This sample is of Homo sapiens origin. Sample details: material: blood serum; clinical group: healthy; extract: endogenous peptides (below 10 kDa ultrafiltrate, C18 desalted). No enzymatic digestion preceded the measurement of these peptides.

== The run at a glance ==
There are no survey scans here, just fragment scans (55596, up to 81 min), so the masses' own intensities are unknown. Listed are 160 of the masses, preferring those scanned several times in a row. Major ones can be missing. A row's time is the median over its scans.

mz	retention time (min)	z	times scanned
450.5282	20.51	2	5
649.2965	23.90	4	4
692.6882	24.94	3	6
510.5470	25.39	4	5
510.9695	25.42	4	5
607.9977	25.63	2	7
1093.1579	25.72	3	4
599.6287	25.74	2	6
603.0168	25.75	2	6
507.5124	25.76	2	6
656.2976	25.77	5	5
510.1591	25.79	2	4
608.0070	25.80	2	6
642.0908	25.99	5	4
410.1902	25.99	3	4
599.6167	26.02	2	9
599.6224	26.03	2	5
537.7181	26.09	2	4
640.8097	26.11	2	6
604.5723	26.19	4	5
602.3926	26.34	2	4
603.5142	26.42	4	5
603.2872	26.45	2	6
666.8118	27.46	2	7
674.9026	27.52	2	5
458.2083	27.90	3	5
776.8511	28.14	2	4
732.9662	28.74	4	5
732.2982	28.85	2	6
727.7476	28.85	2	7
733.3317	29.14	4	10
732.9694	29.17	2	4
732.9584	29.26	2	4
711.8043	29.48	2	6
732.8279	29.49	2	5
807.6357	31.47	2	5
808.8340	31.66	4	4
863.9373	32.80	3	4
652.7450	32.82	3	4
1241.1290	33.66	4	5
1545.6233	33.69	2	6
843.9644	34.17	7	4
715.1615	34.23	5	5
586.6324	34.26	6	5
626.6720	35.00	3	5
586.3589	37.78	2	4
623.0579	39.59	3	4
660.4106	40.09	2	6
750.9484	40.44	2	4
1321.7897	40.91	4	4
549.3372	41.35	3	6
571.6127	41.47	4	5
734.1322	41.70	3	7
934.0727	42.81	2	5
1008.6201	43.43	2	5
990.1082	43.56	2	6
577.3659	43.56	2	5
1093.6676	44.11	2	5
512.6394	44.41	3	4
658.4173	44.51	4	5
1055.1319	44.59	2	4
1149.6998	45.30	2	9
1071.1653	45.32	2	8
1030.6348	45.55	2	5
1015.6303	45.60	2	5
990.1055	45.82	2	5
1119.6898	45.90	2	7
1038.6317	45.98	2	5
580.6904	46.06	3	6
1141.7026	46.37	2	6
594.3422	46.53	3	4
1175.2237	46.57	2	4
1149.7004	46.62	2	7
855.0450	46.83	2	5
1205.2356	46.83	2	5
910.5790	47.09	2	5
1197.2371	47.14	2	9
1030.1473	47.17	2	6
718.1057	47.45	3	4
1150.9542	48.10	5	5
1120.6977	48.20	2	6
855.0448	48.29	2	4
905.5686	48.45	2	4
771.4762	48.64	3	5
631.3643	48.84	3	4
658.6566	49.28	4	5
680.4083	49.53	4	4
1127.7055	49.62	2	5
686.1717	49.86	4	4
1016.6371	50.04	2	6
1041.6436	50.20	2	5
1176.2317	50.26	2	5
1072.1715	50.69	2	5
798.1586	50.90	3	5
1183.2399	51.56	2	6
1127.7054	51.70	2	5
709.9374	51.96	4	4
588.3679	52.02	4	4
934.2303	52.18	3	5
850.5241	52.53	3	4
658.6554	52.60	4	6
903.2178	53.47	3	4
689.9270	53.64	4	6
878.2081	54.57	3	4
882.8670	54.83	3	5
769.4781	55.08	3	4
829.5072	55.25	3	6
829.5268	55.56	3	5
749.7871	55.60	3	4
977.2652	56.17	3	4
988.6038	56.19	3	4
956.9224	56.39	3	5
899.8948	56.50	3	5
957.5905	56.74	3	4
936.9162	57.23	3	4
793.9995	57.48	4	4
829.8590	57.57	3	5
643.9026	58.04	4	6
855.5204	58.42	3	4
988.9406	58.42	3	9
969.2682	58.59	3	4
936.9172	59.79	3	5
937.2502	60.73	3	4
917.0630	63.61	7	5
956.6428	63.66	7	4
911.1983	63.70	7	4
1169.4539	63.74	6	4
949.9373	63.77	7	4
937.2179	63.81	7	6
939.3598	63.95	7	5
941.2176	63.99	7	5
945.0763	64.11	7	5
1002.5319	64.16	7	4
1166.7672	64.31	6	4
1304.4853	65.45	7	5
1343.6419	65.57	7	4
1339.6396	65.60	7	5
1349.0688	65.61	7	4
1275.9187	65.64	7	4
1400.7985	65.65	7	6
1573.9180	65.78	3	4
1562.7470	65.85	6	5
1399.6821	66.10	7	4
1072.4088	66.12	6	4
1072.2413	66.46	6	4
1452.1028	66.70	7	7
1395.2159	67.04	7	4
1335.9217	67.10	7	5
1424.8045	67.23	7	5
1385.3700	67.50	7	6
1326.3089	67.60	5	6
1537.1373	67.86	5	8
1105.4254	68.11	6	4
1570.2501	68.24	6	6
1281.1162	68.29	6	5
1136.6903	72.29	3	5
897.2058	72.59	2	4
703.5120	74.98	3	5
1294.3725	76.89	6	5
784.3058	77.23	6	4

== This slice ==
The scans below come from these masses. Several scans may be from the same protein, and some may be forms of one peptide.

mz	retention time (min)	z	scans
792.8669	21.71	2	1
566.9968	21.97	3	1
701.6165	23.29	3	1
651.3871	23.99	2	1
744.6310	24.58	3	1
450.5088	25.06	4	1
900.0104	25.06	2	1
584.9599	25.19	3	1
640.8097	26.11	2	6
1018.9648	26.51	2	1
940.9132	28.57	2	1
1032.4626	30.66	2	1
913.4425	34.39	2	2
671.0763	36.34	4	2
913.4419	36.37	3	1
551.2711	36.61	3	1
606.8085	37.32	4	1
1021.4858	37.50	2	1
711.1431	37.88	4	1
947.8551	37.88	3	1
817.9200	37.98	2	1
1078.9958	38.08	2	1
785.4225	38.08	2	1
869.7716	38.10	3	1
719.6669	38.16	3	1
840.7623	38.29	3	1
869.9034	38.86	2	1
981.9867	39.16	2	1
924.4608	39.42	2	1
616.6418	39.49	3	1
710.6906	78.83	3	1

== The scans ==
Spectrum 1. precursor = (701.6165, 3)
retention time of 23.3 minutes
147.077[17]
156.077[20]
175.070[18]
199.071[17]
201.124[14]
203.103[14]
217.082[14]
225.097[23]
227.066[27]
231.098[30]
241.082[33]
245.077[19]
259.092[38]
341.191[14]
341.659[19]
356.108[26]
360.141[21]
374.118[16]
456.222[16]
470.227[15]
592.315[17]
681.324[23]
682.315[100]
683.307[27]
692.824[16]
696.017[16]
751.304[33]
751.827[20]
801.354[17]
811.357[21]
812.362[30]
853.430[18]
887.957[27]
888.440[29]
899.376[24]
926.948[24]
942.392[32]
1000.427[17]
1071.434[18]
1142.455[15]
Interpretation: EDEEVTEEAEMEPEDKGH (99%)
Source protein: Tubulin beta-1 chain (TUBB1, Q9H4B7)
Assigned peaks: 682.32 y6; 259.09 int. EE; 241.08 int. EE-H2O; 751.30 y13++; 942.39 y8; 231.10 int. TE; 227.07 b2-H2O; 356.11 b3-H2O; 811.36 y7; 360.14 int. TEE; 156.08 y1; 245.08 b2; 341.66 y6++; 1071.43 y9; 374.12 b3; 456.22 y4; 470.23 int. PEDK; 201.12 int. VT; 203.10 int. TE-CO; 217.08 a2; 341.19 y3

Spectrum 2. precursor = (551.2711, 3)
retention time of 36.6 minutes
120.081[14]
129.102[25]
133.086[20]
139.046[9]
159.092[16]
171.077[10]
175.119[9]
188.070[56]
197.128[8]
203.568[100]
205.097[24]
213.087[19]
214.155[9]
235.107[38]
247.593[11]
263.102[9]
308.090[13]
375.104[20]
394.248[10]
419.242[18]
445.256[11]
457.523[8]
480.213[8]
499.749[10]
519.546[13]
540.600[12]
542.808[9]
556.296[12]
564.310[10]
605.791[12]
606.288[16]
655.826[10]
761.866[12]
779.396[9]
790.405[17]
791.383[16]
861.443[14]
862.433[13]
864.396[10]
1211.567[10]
Interpretation: KSAPGSFWHIQADHA (90%); alternatively DFEGKDVATKVGEAW (5%)
More than one peptide fits the precursor and some of the fragments.
Source protein: Zinc finger protein 395 (ZNF395, Q9H8N7)
Assigned peaks, assuming the first: 791.38 y7; 606.29 y10++; 159.09 imm(W); 861.44 b8; 120.08 imm(F); 556.30 b10++; 1211.57 y10; 499.75 b9++

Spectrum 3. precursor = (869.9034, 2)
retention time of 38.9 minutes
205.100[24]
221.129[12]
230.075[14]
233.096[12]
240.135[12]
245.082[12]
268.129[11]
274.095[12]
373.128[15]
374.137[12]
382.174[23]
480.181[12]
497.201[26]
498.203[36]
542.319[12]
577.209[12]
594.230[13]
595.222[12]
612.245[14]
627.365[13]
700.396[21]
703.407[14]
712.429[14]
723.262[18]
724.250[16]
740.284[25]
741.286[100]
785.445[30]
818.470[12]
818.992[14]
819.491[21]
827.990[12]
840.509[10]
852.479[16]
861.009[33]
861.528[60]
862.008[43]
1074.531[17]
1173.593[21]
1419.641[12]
Interpretation: TMEELVRSQVMDEAT (90%)
Source protein: Plectin (PLEC, Q15149)
Assigned peaks: 205.10 a2; 1173.59 b10; 1074.53 b9; 233.10 b2; 1419.64 b12

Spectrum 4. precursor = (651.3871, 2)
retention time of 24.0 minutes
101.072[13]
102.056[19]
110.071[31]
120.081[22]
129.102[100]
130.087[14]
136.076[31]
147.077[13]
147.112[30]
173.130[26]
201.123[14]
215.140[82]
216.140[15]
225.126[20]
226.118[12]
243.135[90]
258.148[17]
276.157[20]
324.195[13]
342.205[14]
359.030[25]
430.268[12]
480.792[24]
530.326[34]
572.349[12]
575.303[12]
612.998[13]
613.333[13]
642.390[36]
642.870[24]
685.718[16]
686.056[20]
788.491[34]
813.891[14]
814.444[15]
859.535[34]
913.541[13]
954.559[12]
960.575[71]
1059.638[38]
Interpretation: ELVTASKAIIEK (95%)
Source protein: Alpha-adducin (ADD1, P35611)
Assigned peaks: 129.10 y1-H2O; 243.14 b2; 215.14 a2; 960.58 y9; 1059.64 y10; 642.39 p-H2O++; 788.49 y7; 859.54 y8; 530.33 y10++; 147.11 y1; 173.13 int. VT-CO; 642.87 p-NH3++; 480.79 y9++; 225.13 b2-H2O; 276.16 y2; 102.06 a1; 258.15 y2-H2O; 130.09 y1-NH3; 201.12 int. VT; 342.21 b3; 324.20 b3-H2O; 913.54 b9; 430.27 y8++

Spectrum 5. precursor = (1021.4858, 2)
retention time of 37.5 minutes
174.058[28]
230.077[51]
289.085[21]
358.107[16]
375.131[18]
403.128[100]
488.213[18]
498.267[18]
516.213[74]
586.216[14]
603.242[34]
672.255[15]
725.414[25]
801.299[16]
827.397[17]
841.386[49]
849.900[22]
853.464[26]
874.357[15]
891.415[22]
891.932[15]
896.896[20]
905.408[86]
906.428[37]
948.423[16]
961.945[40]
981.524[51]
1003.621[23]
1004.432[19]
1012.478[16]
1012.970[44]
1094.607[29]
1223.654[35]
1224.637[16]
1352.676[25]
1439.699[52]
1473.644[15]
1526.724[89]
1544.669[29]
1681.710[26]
Interpretation: [Acetyl]-MDNLSSEEIQQRAHQIT (99%)
Source protein: Synaptosomal-associated protein 23 (SNAP23, O00161)
Assigned peaks: 403.13 b3; 905.41 b15++; 516.21 b4; 1439.70 y12; 981.52 y8; 230.08 int. DN; 841.39 b14++; 1012.97 p-NH3++; 961.95 b16++; 1223.65 y10; 603.24 b5; 1094.61 y9; 174.06 b1; 853.46 y7; 1352.68 y11; 725.41 y6; 289.09 b2; 896.90 b15-NH3++; 375.13 a3; 498.27 y4; 801.30 b7-H2O; 1012.48 p-H2O++; 672.26 b6-H2O; 1473.64 b12; 586.22 b5-NH3

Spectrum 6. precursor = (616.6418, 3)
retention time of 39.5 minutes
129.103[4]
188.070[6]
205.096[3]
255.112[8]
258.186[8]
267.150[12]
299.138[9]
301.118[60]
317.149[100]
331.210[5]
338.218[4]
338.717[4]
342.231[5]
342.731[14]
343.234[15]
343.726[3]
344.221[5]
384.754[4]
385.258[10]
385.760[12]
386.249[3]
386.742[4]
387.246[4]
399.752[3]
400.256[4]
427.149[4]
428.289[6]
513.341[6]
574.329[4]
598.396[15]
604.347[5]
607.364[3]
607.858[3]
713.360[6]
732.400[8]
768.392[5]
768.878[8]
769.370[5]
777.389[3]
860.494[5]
Interpretation: FFQYDTWKQSTQRL (90%)
Source protein: Insulin-like growth factor 2 (IGF2, P01344)
Assigned peaks: 267.15 a2; 768.88 y12-NH3++; 732.40 y6; 713.36 y11++; 860.49 y7; 604.35 y5; 777.39 y12++

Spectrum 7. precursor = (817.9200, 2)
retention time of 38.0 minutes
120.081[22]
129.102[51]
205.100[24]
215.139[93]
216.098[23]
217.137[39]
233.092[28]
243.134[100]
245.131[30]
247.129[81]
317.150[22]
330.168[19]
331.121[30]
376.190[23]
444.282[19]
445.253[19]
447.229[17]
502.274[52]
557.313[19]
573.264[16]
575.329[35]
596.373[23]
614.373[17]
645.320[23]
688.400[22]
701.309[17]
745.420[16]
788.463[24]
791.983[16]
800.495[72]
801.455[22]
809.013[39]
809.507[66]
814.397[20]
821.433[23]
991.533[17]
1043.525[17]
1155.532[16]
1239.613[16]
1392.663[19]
Interpretation: IESQDAGIKTITMLD (99%)
Source protein: Synaptosomal-associated protein 23 (SNAP23, O00161)
Assigned peaks: 243.13 b2; 215.14 a2; 247.13 y2; 331.12 int. SQD; 821.43 y7; 814.40 b8; 444.28 int. KTIT; 330.17 b3; 701.31 b7; 1043.53 b10; 991.53 y9; 447.23 int. TITM

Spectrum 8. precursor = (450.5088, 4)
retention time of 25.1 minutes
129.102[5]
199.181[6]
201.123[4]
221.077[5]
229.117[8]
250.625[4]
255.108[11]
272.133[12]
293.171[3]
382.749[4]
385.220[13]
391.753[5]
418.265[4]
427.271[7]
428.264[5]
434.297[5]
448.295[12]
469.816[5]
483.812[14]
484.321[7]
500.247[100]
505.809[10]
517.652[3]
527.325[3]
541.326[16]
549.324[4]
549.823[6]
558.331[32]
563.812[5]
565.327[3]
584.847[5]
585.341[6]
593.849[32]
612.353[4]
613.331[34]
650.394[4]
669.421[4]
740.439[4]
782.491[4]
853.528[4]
Interpretation: DRIDIANARAKKLIDS (90%)
Source protein: Synaptosomal-associated protein 23 (SNAP23, O00161)
Assigned peaks: 500.25 b4; 613.33 b5; 593.85 y11++; 558.33 y10++; 385.22 b3; 272.13 b2; 255.11 b2-NH3; 229.12 int. ID; 585.34 y11-NH3++; 549.82 y10-NH3++; 221.08 y2; 584.85 y11-H2O++; 201.12 int. ID-CO; 250.63 b4++; 650.39 y12++; 549.32 y10-H2O++; 565.33 b15+++

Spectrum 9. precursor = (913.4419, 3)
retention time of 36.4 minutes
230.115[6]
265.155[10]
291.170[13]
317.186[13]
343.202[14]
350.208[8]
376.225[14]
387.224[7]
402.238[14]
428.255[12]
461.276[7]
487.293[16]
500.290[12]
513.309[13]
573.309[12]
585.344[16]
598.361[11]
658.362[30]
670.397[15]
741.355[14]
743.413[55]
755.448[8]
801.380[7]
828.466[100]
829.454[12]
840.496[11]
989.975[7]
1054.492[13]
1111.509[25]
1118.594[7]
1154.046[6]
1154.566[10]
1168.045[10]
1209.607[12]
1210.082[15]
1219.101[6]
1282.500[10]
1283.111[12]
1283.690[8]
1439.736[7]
Interpretation: GGYIKRITNDAREDEMEENLTQVG (60%)
Source protein: Synaptosomal-associated protein 23 (SNAP23, O00161), if the peptide is right
Assigned peaks: 658.36 b6-NH3; 1111.51 b19++; 1210.08 b21-NH3++; 1054.49 b18++; 1168.05 b20++; 989.98 b17++; 1118.59 b10

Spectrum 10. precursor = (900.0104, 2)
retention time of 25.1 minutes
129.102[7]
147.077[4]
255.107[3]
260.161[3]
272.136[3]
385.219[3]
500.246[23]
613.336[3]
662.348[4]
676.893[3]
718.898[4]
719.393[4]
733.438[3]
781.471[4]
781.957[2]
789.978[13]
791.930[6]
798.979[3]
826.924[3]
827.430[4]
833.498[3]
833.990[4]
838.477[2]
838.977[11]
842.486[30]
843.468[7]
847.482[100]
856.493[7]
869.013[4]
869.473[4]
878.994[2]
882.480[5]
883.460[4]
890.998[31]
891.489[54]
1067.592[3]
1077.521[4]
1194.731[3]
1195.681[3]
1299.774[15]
Same neutral mass as scan 8, at another charge and at about the same time. Shared peaks include that scan's b2, b3, b4 and b5.
Interpretation: DRIDIANARAKKLIDS (99%)
Source protein: Synaptosomal-associated protein 23 (SNAP23, O00161)
Assigned peaks: 847.48 b15++; 891.49 p-NH3++; 891.00 p-H2O++; 842.49 y15++; 500.25 b4; 1299.77 y12; 789.98 b14++; 838.98 b15-NH3++; 833.99 y15-NH3++; 781.47 b14-NH3++; 255.11 b2-NH3; 676.89 b12++; 385.22 b3; 272.14 b2; 733.44 b13++; 833.50 y15-H2O++; 613.34 b5; 838.48 b15-H2O++

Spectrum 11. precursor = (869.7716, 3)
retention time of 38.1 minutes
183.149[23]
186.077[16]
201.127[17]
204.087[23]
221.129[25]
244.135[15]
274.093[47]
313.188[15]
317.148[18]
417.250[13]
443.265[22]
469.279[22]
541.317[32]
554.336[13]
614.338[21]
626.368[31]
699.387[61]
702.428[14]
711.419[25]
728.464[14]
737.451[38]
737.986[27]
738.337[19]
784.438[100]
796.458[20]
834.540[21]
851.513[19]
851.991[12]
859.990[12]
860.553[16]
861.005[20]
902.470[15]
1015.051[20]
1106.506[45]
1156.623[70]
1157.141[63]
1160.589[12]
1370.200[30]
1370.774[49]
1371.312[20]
Interpretation: AIQLTYNPDESSKPNMIDAATLKS (35%)
Source protein: Fibrinogen gamma chain (FGG, P02679), if the peptide is right
Assigned peaks: 313.19 b3; 1160.59 y11

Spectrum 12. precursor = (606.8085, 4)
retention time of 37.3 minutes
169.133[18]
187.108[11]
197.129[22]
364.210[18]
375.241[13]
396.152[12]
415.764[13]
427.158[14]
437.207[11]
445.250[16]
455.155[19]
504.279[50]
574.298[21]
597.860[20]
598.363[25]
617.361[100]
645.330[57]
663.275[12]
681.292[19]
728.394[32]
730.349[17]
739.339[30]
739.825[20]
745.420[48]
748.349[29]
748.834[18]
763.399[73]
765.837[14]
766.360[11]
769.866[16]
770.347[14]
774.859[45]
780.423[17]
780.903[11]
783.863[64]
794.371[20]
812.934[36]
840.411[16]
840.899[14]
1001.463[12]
Interpretation: EEHGIDLAGSDRGASALQLERIS (90%)
Source protein: Tubulin beta-1 chain (TUBB1, Q9H4B7)
Assigned peaks: 617.36 y5; 783.86 b16++; 504.28 y4; 745.42 y6; 774.86 b16-H2O++; 728.39 y6-NH3; 739.34 b15-H2O++; 748.35 b15++; 739.83 b15-NH3++; 794.37 b7; 681.29 b6; 364.21 y6-H2O++; 780.42 y15++; 840.41 b17++; 375.24 y3; 396.15 b3; 663.28 b6-H2O

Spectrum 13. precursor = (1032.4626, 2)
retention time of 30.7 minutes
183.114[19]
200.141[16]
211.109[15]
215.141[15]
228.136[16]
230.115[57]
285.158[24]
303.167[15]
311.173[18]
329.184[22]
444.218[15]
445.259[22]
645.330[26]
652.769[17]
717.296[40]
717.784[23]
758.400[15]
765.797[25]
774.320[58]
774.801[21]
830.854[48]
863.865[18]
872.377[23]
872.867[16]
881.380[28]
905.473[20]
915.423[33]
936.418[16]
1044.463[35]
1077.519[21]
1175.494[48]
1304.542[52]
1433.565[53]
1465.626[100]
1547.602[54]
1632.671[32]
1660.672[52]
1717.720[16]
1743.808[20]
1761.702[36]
Interpretation: ITNDAREDEMEENLTQVG (99%)
Source protein: Synaptosomal-associated protein 23 (SNAP23, O00161)
Assigned peaks: 774.32 b13++; 230.12 int. TQ; 1547.60 b13; 1433.57 b12; 1304.54 b11; 830.85 b14++; 1175.49 b10; 717.30 b12++; 1044.46 b9; 915.42 b8; 881.38 b15++; 765.80 b13-NH3++; 285.16 y3-H2O; 872.38 b15-H2O++; 329.18 b3; 311.17 b3-H2O; 652.77 b11++; 936.42 b16-H2O++; 1717.72 y15-H2O; 872.87 b15-NH3++; 228.14 int. NL; 200.14 int. NL-CO; 215.14 b2; 444.22 b4; 303.17 y3

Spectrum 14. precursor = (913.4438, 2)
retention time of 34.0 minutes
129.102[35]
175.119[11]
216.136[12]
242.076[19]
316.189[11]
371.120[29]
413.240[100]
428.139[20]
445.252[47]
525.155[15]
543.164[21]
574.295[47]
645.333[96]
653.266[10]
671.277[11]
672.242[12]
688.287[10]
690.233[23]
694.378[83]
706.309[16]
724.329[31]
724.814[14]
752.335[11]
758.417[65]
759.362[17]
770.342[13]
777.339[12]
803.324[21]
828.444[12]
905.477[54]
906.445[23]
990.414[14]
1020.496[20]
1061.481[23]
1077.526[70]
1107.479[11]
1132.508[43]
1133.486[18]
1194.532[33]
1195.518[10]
Interpretation: EHFQEVGYAAPPSPPLS (90%)
Source protein: Extracellular matrix protein 1 (ECM1, Q16610)
Assigned peaks: 413.24 y4; 694.38 y7; 1132.51 b10; 1061.48 b9; 990.41 b8; 770.34 b6; 752.34 b6-H2O; 671.28 b5; 316.19 y3; 653.27 b5-H2O

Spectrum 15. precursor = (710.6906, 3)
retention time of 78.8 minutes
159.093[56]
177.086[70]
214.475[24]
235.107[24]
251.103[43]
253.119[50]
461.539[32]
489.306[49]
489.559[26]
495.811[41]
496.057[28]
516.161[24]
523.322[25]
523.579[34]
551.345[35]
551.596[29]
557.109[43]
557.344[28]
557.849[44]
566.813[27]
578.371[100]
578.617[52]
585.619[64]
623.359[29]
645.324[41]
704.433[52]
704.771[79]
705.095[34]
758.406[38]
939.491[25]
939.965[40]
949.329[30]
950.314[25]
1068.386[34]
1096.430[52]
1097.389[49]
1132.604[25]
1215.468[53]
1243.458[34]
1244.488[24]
Interpretation: KEKHYYIGIIETTWDYA (60%)
Source protein: Ceruloplasmin (CP, P00450), if the peptide is right
Assigned peaks: 159.09 imm(W); 253.12 y2; 623.36 b10++; 566.81 b9++; 939.49 b15++; 1132.60 b9; 235.11 y2-H2O

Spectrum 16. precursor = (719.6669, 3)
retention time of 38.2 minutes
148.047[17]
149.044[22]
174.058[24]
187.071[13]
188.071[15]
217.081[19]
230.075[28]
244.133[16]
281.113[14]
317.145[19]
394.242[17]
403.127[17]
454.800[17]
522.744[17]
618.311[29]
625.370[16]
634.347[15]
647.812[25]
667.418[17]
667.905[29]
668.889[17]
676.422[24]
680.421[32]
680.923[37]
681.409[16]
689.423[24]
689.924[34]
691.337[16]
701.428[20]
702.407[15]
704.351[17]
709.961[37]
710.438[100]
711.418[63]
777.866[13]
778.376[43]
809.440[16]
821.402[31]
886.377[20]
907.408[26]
Interpretation: [Acetyl]-MDNLSSEEIQQRAHQITD (60%)
Source protein: Synaptosomal-associated protein 23 (SNAP23, O00161), if the peptide is right
Assigned peaks: 821.40 y14++; 174.06 b1; 217.08 y2-H2O; 403.13 b3; 777.87 y13++

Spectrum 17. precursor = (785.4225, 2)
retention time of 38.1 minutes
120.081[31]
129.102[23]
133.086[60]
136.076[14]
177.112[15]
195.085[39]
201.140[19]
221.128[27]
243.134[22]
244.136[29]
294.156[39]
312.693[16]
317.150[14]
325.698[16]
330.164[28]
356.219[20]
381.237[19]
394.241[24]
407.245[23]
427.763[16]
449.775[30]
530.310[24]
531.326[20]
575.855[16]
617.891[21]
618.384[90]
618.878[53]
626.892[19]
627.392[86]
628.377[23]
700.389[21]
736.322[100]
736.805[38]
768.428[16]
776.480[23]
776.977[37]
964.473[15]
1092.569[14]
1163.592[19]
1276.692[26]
Interpretation: GHVLAKELEAFREA (90%)
Source protein: Insulin-like growth factor 2 (IGF2, P01344)
Assigned peaks: 195.09 b2; 294.16 b3; 120.08 imm(F); 1276.69 y11; 407.25 b4; 1163.59 y10; 964.47 y8; 1092.57 y9

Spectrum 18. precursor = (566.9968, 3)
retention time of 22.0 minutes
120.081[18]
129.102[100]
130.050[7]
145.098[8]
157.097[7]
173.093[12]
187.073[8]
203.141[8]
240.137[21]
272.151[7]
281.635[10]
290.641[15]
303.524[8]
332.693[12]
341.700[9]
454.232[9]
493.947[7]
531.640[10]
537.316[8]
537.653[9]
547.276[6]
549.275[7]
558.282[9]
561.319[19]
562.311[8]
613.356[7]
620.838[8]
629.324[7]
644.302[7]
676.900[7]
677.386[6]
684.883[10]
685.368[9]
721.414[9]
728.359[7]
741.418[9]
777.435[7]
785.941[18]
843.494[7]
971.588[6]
Interpretation: KEEELVKVREKQLA (99%)
Source protein: Myosin-9 (MYH9, P35579)
Assigned peaks: 240.14 b2-H2O; 561.32 p-NH3+++; 785.94 y13++; 684.88 b11++; 721.41 y12++; 620.84 b10++; 203.14 y2; 629.32 b5; 777.44 y13-NH3++; 843.49 y7; 971.59 y8

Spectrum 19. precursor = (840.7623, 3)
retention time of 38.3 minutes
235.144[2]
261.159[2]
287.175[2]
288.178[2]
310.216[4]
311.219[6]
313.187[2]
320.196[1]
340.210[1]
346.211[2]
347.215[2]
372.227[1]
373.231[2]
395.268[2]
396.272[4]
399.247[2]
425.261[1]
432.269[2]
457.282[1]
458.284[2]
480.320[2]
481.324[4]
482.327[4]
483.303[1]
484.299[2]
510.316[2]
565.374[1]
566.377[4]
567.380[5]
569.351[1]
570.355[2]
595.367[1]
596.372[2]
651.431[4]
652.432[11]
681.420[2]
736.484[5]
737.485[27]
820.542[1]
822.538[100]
Interpretation: AIQLTYNPDESSKPNMIDAATLK (60%)
Source protein: Fibrinogen gamma chain (FGG, P02679), if the peptide is right
Assigned peaks: 313.19 b3

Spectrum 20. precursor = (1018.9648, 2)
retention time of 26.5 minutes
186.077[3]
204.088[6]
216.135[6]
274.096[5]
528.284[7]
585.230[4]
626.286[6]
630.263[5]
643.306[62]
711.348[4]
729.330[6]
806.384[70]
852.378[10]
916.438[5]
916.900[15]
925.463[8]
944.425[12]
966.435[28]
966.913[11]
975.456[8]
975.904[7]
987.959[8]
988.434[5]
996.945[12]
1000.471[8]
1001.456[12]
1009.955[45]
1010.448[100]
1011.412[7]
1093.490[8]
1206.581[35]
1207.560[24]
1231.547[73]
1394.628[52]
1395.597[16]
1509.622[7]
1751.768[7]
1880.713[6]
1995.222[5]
Interpretation: RELEDATETADAMNREVS (90%)
Source protein: Myosin-9 (MYH9, P35579)
Assigned peaks: 1010.45 p-NH3++; 1231.55 b11; 806.38 y7; 643.31 b5; 1394.63 y13; 1009.96 p-H2O++; 966.44 b17++; 916.90 b16++; 944.43 b8; 852.38 b15++; 1093.49 y10; 528.28 b4; 1509.62 y14; 1751.77 y16; 626.29 b5-NH3; 916.44 a8

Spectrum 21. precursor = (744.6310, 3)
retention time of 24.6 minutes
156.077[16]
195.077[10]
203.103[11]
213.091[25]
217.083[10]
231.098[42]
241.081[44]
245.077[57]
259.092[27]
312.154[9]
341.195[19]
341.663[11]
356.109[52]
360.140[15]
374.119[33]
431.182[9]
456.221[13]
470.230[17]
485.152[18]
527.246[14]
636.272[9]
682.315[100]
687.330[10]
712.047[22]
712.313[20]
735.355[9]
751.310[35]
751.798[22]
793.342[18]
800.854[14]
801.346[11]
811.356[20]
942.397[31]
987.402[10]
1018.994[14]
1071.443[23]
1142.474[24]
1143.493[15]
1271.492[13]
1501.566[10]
Against scan 1, this peptide measures about 129.04 Da heavier. Recurring here: that scan's y3, y4, y6, y6++, y7, y8, y9 and y13++. Moved by the same mass: scan 1's b2 to 374.12 (b3 here).
Interpretation: EEDEEVTEEAEMEPEDKGH (99%)
Source protein: Tubulin beta-1 chain (TUBB1, Q9H4B7)
Assigned peaks: 682.32 y6; 245.08 int. ED; 356.11 b3-H2O; 241.08 b2-H2O; 231.10 a2; 751.31 y13++; 374.12 b3; 942.40 y8; 259.09 b2; 1142.47 y10; 1071.44 y9; 811.36 y7; 341.20 y3; 485.15 b4-H2O; 793.34 y7-H2O; 156.08 y1; 360.14 int. TEE; 800.85 y14++; 527.25 int. PEDKG; 456.22 y4; 341.66 y6++; 217.08 int. ED-CO; 987.40 y17++; 636.27 y11++

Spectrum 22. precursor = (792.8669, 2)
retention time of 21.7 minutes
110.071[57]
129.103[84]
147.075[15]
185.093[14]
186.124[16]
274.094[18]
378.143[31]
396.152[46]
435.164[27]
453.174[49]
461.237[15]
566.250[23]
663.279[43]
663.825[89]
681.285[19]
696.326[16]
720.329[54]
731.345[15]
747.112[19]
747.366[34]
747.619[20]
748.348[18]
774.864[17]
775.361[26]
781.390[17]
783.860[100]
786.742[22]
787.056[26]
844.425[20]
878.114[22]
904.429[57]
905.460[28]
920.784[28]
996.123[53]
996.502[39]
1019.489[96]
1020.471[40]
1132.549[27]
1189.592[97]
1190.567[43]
Against scan 12, the neutral mass is about 839.49 Da lighter. Shared peaks include scan 12's b3, b6 and b15++.
Interpretation: EEHGIDLAGSDRGASA (90%)
Source protein: Tubulin beta-1 chain (TUBB1, Q9H4B7)
Assigned peaks: 783.86 p-H2O++; 1189.59 y13; 1019.49 y11; 663.83 y14++; 904.43 b9-H2O; 110.07 imm(H); 720.33 y8; 453.17 b4; 396.15 b3; 663.28 b6-H2O; 378.14 b3-H2O; 435.16 b4-H2O; 1132.55 y12; 566.25 b5; 681.29 b6; 748.35 b15++; 696.33 b14-NH3++

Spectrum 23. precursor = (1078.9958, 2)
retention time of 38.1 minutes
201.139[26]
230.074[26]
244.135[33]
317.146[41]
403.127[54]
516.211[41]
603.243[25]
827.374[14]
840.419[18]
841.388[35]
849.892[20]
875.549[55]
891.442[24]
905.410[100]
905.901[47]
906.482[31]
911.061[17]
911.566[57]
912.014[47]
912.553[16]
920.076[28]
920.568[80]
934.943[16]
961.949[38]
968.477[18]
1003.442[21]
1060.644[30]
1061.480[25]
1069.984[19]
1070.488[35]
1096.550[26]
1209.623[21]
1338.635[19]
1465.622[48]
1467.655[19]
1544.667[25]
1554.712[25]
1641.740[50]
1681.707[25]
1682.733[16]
Against scan 5, the neutral mass is about 115.02 Da heavier. Shared peaks include scan 5's b3, b4, b5, b14++, b15++ and b16++. Moved by the same mass: scan 5's y6 to 840.42 (y7 here), y7 to 968.48 (y8 here), y8 to 1096.55 (y9 here), y9 to 1209.62 (y10 here).
Interpretation: [Acetyl]-MDNLSSEEIQQRAHQITD (99%)
Source protein: Synaptosomal-associated protein 23 (SNAP23, O00161)
Assigned peaks: 905.41 b15++; 403.13 b3; 516.21 b4; 961.95 b16++; 841.39 b14++; 1070.49 p-NH3++; 1096.55 y9; 603.24 b5; 1209.62 y10; 1069.98 p-H2O++; 840.42 y7; 968.48 y8; 934.94 y16++

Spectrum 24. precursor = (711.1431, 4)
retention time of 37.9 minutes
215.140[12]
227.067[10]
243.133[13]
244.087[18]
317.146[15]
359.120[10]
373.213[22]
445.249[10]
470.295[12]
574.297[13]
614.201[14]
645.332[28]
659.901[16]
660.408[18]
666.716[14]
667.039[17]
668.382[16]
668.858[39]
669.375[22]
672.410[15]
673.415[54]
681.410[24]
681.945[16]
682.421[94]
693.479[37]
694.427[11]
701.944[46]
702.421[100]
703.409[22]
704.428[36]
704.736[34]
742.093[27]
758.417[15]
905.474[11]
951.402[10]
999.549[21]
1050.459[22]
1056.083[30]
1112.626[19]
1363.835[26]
Interpretation: LEKVTTEAKLKKLEEEQIILEDQN (60%)
Source protein: Myosin-9 (MYH9, P35579), if the peptide is right
Assigned peaks: 1056.08 b18++; 742.09 b19+++; 999.55 b17++; 1112.63 b19++; 244.09 y2-NH3; 666.72 b17+++; 243.13 b2; 215.14 a2; 470.30 b4; 359.12 y3-NH3

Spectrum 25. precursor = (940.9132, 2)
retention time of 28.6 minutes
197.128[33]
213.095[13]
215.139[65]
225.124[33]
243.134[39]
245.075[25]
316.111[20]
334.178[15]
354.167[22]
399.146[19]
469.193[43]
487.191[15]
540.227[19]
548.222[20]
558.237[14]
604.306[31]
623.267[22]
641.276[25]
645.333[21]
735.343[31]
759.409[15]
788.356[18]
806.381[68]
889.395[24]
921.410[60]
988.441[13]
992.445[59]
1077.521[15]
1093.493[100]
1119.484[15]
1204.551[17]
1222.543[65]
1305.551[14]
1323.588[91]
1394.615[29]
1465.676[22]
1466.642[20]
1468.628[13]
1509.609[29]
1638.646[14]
Against scan 20, this peptide measures about 156.10 Da lighter. The peaks in common include scan 20's y7, y10 and y13.
Interpretation: ELEDATETADAMNREVS (99%)
Source protein: Myosin-9 (MYH9, P35579)
Assigned peaks: 1093.49 y10; 1323.59 y12; 806.38 y7; 215.14 a2; 1222.54 y11; 921.41 y8; 992.45 y9; 469.19 b4-H2O; 243.13 b2; 225.12 b2-H2O; 604.31 y5; 735.34 y6; 1394.62 y13; 641.28 b6-H2O; 245.08 int. ED; 354.17 b3-H2O; 316.11 int. EDA; 540.23 b5-H2O; 558.24 b5

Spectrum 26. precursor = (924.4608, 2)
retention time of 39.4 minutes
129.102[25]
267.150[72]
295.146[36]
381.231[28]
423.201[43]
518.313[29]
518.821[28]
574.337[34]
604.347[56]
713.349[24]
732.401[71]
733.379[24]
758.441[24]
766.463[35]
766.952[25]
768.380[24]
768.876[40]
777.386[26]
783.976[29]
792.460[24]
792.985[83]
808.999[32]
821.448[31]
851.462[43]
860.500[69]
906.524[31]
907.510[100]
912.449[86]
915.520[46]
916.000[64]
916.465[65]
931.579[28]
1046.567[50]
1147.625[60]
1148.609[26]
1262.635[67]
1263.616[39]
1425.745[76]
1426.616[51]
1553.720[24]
The same neutral mass as scan 6, at another charge and at about the same time. The peaks in common include scan 6's y5, y6, y7, y11++ and y12++.
Interpretation: FFQYDTWKQSTQRL (99%)
Source protein: Insulin-like growth factor 2 (IGF2, P01344)
Assigned peaks: 267.15 a2; 732.40 y6; 860.50 y7; 1262.64 y10; 1147.63 y9; 604.35 y5; 1046.57 y8; 423.20 b3; 768.88 y12-NH3++; 295.15 b2; 777.39 y12++; 713.35 y11++; 768.38 y12-H2O++

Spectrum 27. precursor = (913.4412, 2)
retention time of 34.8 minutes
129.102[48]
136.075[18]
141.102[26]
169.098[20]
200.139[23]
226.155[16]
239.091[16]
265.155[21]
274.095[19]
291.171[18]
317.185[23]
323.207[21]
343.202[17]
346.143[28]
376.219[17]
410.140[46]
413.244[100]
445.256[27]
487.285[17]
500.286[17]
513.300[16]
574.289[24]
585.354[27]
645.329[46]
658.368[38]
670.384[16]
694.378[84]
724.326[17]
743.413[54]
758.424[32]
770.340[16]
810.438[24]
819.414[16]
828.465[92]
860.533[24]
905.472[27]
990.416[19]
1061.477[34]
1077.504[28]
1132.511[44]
The same precursor as scan 14. Shared peaks include that scan's b6, b8, b9, b10, y4 and y7.
Interpretation: EHFQEVGYAAPPSPPLS (90%)
Source protein: Extracellular matrix protein 1 (ECM1, Q16610)
Assigned peaks: 413.24 y4; 694.38 y7; 1132.51 b10; 1061.48 b9; 990.42 b8; 136.08 imm(Y); 770.34 b6

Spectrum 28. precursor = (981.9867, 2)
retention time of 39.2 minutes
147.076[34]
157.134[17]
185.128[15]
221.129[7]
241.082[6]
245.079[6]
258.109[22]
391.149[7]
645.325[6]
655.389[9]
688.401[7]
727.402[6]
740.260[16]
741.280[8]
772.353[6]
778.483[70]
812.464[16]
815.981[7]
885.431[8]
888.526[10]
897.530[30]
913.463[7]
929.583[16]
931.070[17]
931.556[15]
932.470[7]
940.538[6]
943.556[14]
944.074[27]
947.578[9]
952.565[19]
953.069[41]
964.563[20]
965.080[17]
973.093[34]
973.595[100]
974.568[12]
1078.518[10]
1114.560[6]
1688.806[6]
Interpretation: AIESQDAGIKTITMLDEQ (90%)
Source protein: Synaptosomal-associated protein 23 (SNAP23, O00161)
Assigned peaks: 147.08 y1; 258.11 y2-H2O; 157.13 a2; 185.13 b2; 885.43 b9; 391.15 y3; 1114.56 b11; 772.35 b8

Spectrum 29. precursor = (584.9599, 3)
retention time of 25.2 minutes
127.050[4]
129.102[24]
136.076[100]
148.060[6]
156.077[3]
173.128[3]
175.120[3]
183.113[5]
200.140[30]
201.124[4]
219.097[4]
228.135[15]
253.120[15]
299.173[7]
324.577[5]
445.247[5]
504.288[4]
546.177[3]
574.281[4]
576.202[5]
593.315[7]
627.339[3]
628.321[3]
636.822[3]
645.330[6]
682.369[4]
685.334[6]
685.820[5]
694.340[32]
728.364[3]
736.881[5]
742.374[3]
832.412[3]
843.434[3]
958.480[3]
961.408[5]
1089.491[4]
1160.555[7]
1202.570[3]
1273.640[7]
Interpretation: NLAKGKEESLDSDLYA (90%)
Source protein: Platelet basic protein (PPBP, P02775)
Assigned peaks: 136.08 imm(Y); 694.34 b13++; 200.14 a2; 228.14 b2; 253.12 y2; 299.17 b3; 593.32 b11++; 685.33 b13-H2O++; 183.11 int. SL-H2O; 685.82 b13-NH3++; 201.12 int. SL; 173.13 int. SL-CO; 628.32 b12-NH3++; 832.41 b15++; 742.37 b14-NH3++; 636.82 b12++

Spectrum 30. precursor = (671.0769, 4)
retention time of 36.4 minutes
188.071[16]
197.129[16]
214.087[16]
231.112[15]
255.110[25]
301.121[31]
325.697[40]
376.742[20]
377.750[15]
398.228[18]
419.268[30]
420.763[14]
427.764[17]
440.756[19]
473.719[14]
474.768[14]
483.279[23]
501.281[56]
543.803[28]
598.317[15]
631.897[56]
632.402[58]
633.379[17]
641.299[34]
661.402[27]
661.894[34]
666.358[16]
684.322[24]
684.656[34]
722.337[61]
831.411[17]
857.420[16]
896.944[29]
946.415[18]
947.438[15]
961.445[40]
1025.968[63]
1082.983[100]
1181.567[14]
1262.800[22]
Against scan 13, the neutral mass is about 617.37 Da heavier. Shifted by that mass, divided by the ion's charge: that scan's b11++ to 961.45 (b16++ here), b12++ to 1025.97 (b17++ here), b13++ to 1082.98 (b18++ here).
Interpretation: GYIKRITNDAREDEMEENLTQVG (60%)
Source protein: Synaptosomal-associated protein 23 (SNAP23, O00161), if the peptide is right
Assigned peaks: 1082.98 b18++; 1025.97 b17++; 722.34 b18+++; 961.45 b16++; 684.66 b17+++ 13C; 641.30 b16+++; 896.94 b15++; 684.32 b17+++; 831.41 b14++; 1181.57 b20-NH3++

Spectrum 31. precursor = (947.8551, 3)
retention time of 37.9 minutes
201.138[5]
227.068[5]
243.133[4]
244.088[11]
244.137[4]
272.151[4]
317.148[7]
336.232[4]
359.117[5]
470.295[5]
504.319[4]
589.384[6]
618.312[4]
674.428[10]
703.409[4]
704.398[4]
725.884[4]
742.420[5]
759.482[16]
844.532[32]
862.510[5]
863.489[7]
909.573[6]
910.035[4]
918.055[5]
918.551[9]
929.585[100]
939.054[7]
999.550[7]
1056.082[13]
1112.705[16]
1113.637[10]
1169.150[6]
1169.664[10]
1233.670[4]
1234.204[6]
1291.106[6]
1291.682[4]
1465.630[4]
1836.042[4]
Interpretation: LEKVTTEAKLKKLEEEQIILEDQN (60%)
Source protein: Myosin-9 (MYH9, P35579), if the peptide is right
Assigned peaks: 1056.08 b18++; 244.09 y2-NH3; 1113.64 b10; 999.55 b17++; 359.12 y3-NH3; 470.30 b4; 862.51 b15-NH3++; 1291.68 y22-NH3++; 243.13 b2

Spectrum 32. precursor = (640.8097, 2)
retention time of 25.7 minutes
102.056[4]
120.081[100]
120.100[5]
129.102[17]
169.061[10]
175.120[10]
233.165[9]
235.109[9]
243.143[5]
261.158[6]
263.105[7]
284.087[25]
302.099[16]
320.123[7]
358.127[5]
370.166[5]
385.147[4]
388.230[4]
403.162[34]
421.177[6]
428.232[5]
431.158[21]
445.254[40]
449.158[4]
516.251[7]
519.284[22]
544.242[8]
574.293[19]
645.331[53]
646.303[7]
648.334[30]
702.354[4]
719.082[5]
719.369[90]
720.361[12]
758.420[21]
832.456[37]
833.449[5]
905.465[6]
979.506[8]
Interpretation: GEDFAIVASDTR (55%); alternatively GEDFIAVASDTR (30%)
Two adjacent residues could be the other way round.
Source protein: Proteasome subunit beta type-1 (PSMB1, P20618), if the peptide is right
Assigned peaks, assuming the first: 120.08 imm(F); 832.46 y8; 648.33 y6; 284.09 b3-H2O; 431.16 b4-H2O; 302.10 b3; 169.06 b2-H2O; 175.12 y1; 979.51 y9; 102.06 imm(E); 449.16 b4

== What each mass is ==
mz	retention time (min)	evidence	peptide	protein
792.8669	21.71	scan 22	EEHGIDLAGSDRGASA	TUBB1
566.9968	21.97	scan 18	KEEELVKVREKQLA	MYH9
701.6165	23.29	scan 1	EDEEVTEEAEMEPEDKGH	TUBB1
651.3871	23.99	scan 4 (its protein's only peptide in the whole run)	ELVTASKAIIEK	ADD1 (rests on one peptide)
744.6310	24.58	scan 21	EEDEEVTEEAEMEPEDKGH	TUBB1
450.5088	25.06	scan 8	DRIDIANARAKKLIDS	SNAP23
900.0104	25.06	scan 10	DRIDIANARAKKLIDS	SNAP23
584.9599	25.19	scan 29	NLAKGKEESLDSDLYA	PPBP
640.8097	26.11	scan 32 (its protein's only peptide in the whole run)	GEDFAIVASDTR (uncertain)	PSMB1, if the peptide is right (rests on one peptide)
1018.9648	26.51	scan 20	RELEDATETADAMNREVS	MYH9
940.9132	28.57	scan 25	ELEDATETADAMNREVS	MYH9
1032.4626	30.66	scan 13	ITNDAREDEMEENLTQVG	SNAP23
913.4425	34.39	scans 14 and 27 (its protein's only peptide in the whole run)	EHFQEVGYAAPPSPPLS	ECM1 (rests on one peptide)
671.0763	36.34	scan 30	GYIKRITNDAREDEMEENLTQVG (uncertain)	SNAP23, if the peptide is right
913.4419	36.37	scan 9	GGYIKRITNDAREDEMEENLTQVG (uncertain)	SNAP23, if the peptide is right
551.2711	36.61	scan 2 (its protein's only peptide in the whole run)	KSAPGSFWHIQADHA	ZNF395 (rests on one peptide)
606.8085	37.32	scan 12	EEHGIDLAGSDRGASALQLERIS	TUBB1
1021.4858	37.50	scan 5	[Acetyl]-MDNLSSEEIQQRAHQIT	SNAP23
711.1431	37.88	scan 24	LEKVTTEAKLKKLEEEQIILEDQN (uncertain)	MYH9, if the peptide is right
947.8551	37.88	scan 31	LEKVTTEAKLKKLEEEQIILEDQN (uncertain)	MYH9, if the peptide is right
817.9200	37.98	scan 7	IESQDAGIKTITMLD	SNAP23
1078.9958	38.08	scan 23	[Acetyl]-MDNLSSEEIQQRAHQITD	SNAP23
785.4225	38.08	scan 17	GHVLAKELEAFREA	IGF2
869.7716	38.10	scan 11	AIQLTYNPDESSKPNMIDAATLKS (only a guess)	FGG, if the peptide is right
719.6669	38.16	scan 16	[Acetyl]-MDNLSSEEIQQRAHQITD (uncertain)	SNAP23, if the peptide is right
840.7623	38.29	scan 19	AIQLTYNPDESSKPNMIDAATLK (uncertain)	FGG, if the peptide is right
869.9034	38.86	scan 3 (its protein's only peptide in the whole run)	TMEELVRSQVMDEAT	PLEC (rests on one peptide)
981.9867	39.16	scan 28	AIESQDAGIKTITMLDEQ	SNAP23
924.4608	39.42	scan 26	FFQYDTWKQSTQRL	IGF2
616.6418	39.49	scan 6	FFQYDTWKQSTQRL	IGF2
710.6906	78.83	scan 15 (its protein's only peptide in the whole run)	KEKHYYIGIIETTWDYA (uncertain)	CP, if the peptide is right (rests on one peptide)

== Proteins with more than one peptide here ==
- Scans 1, 12, 21 and 22: 4 peptides of Tubulin beta-1 chain (TUBB1, Q9H4B7). These scans cover residues 26-48 and 433-451 of its 451 residues.
- Scans 5, 7, 8, 10, 13, 23 and 28: 6 peptides of Synaptosomal-associated protein 23 (SNAP23, O00161). These scans cover residues 1-18, 31-48, 143-160 and 196-211 of its 211 residues. Scans 9, 16 and 30 may belong here too.
- Scans 6, 17 and 26: 2 peptides of Insulin-like growth factor 2 (IGF2, P01344). These scans cover residues 113-126 and 139-152 of its 180 residues.
- Scans 18, 20 and 25: 3 peptides of Myosin-9 (MYH9, P35579). These scans cover residues 850-863 and 1898-1915 of its 1960 residues. Scans 24 and 31 may belong here too.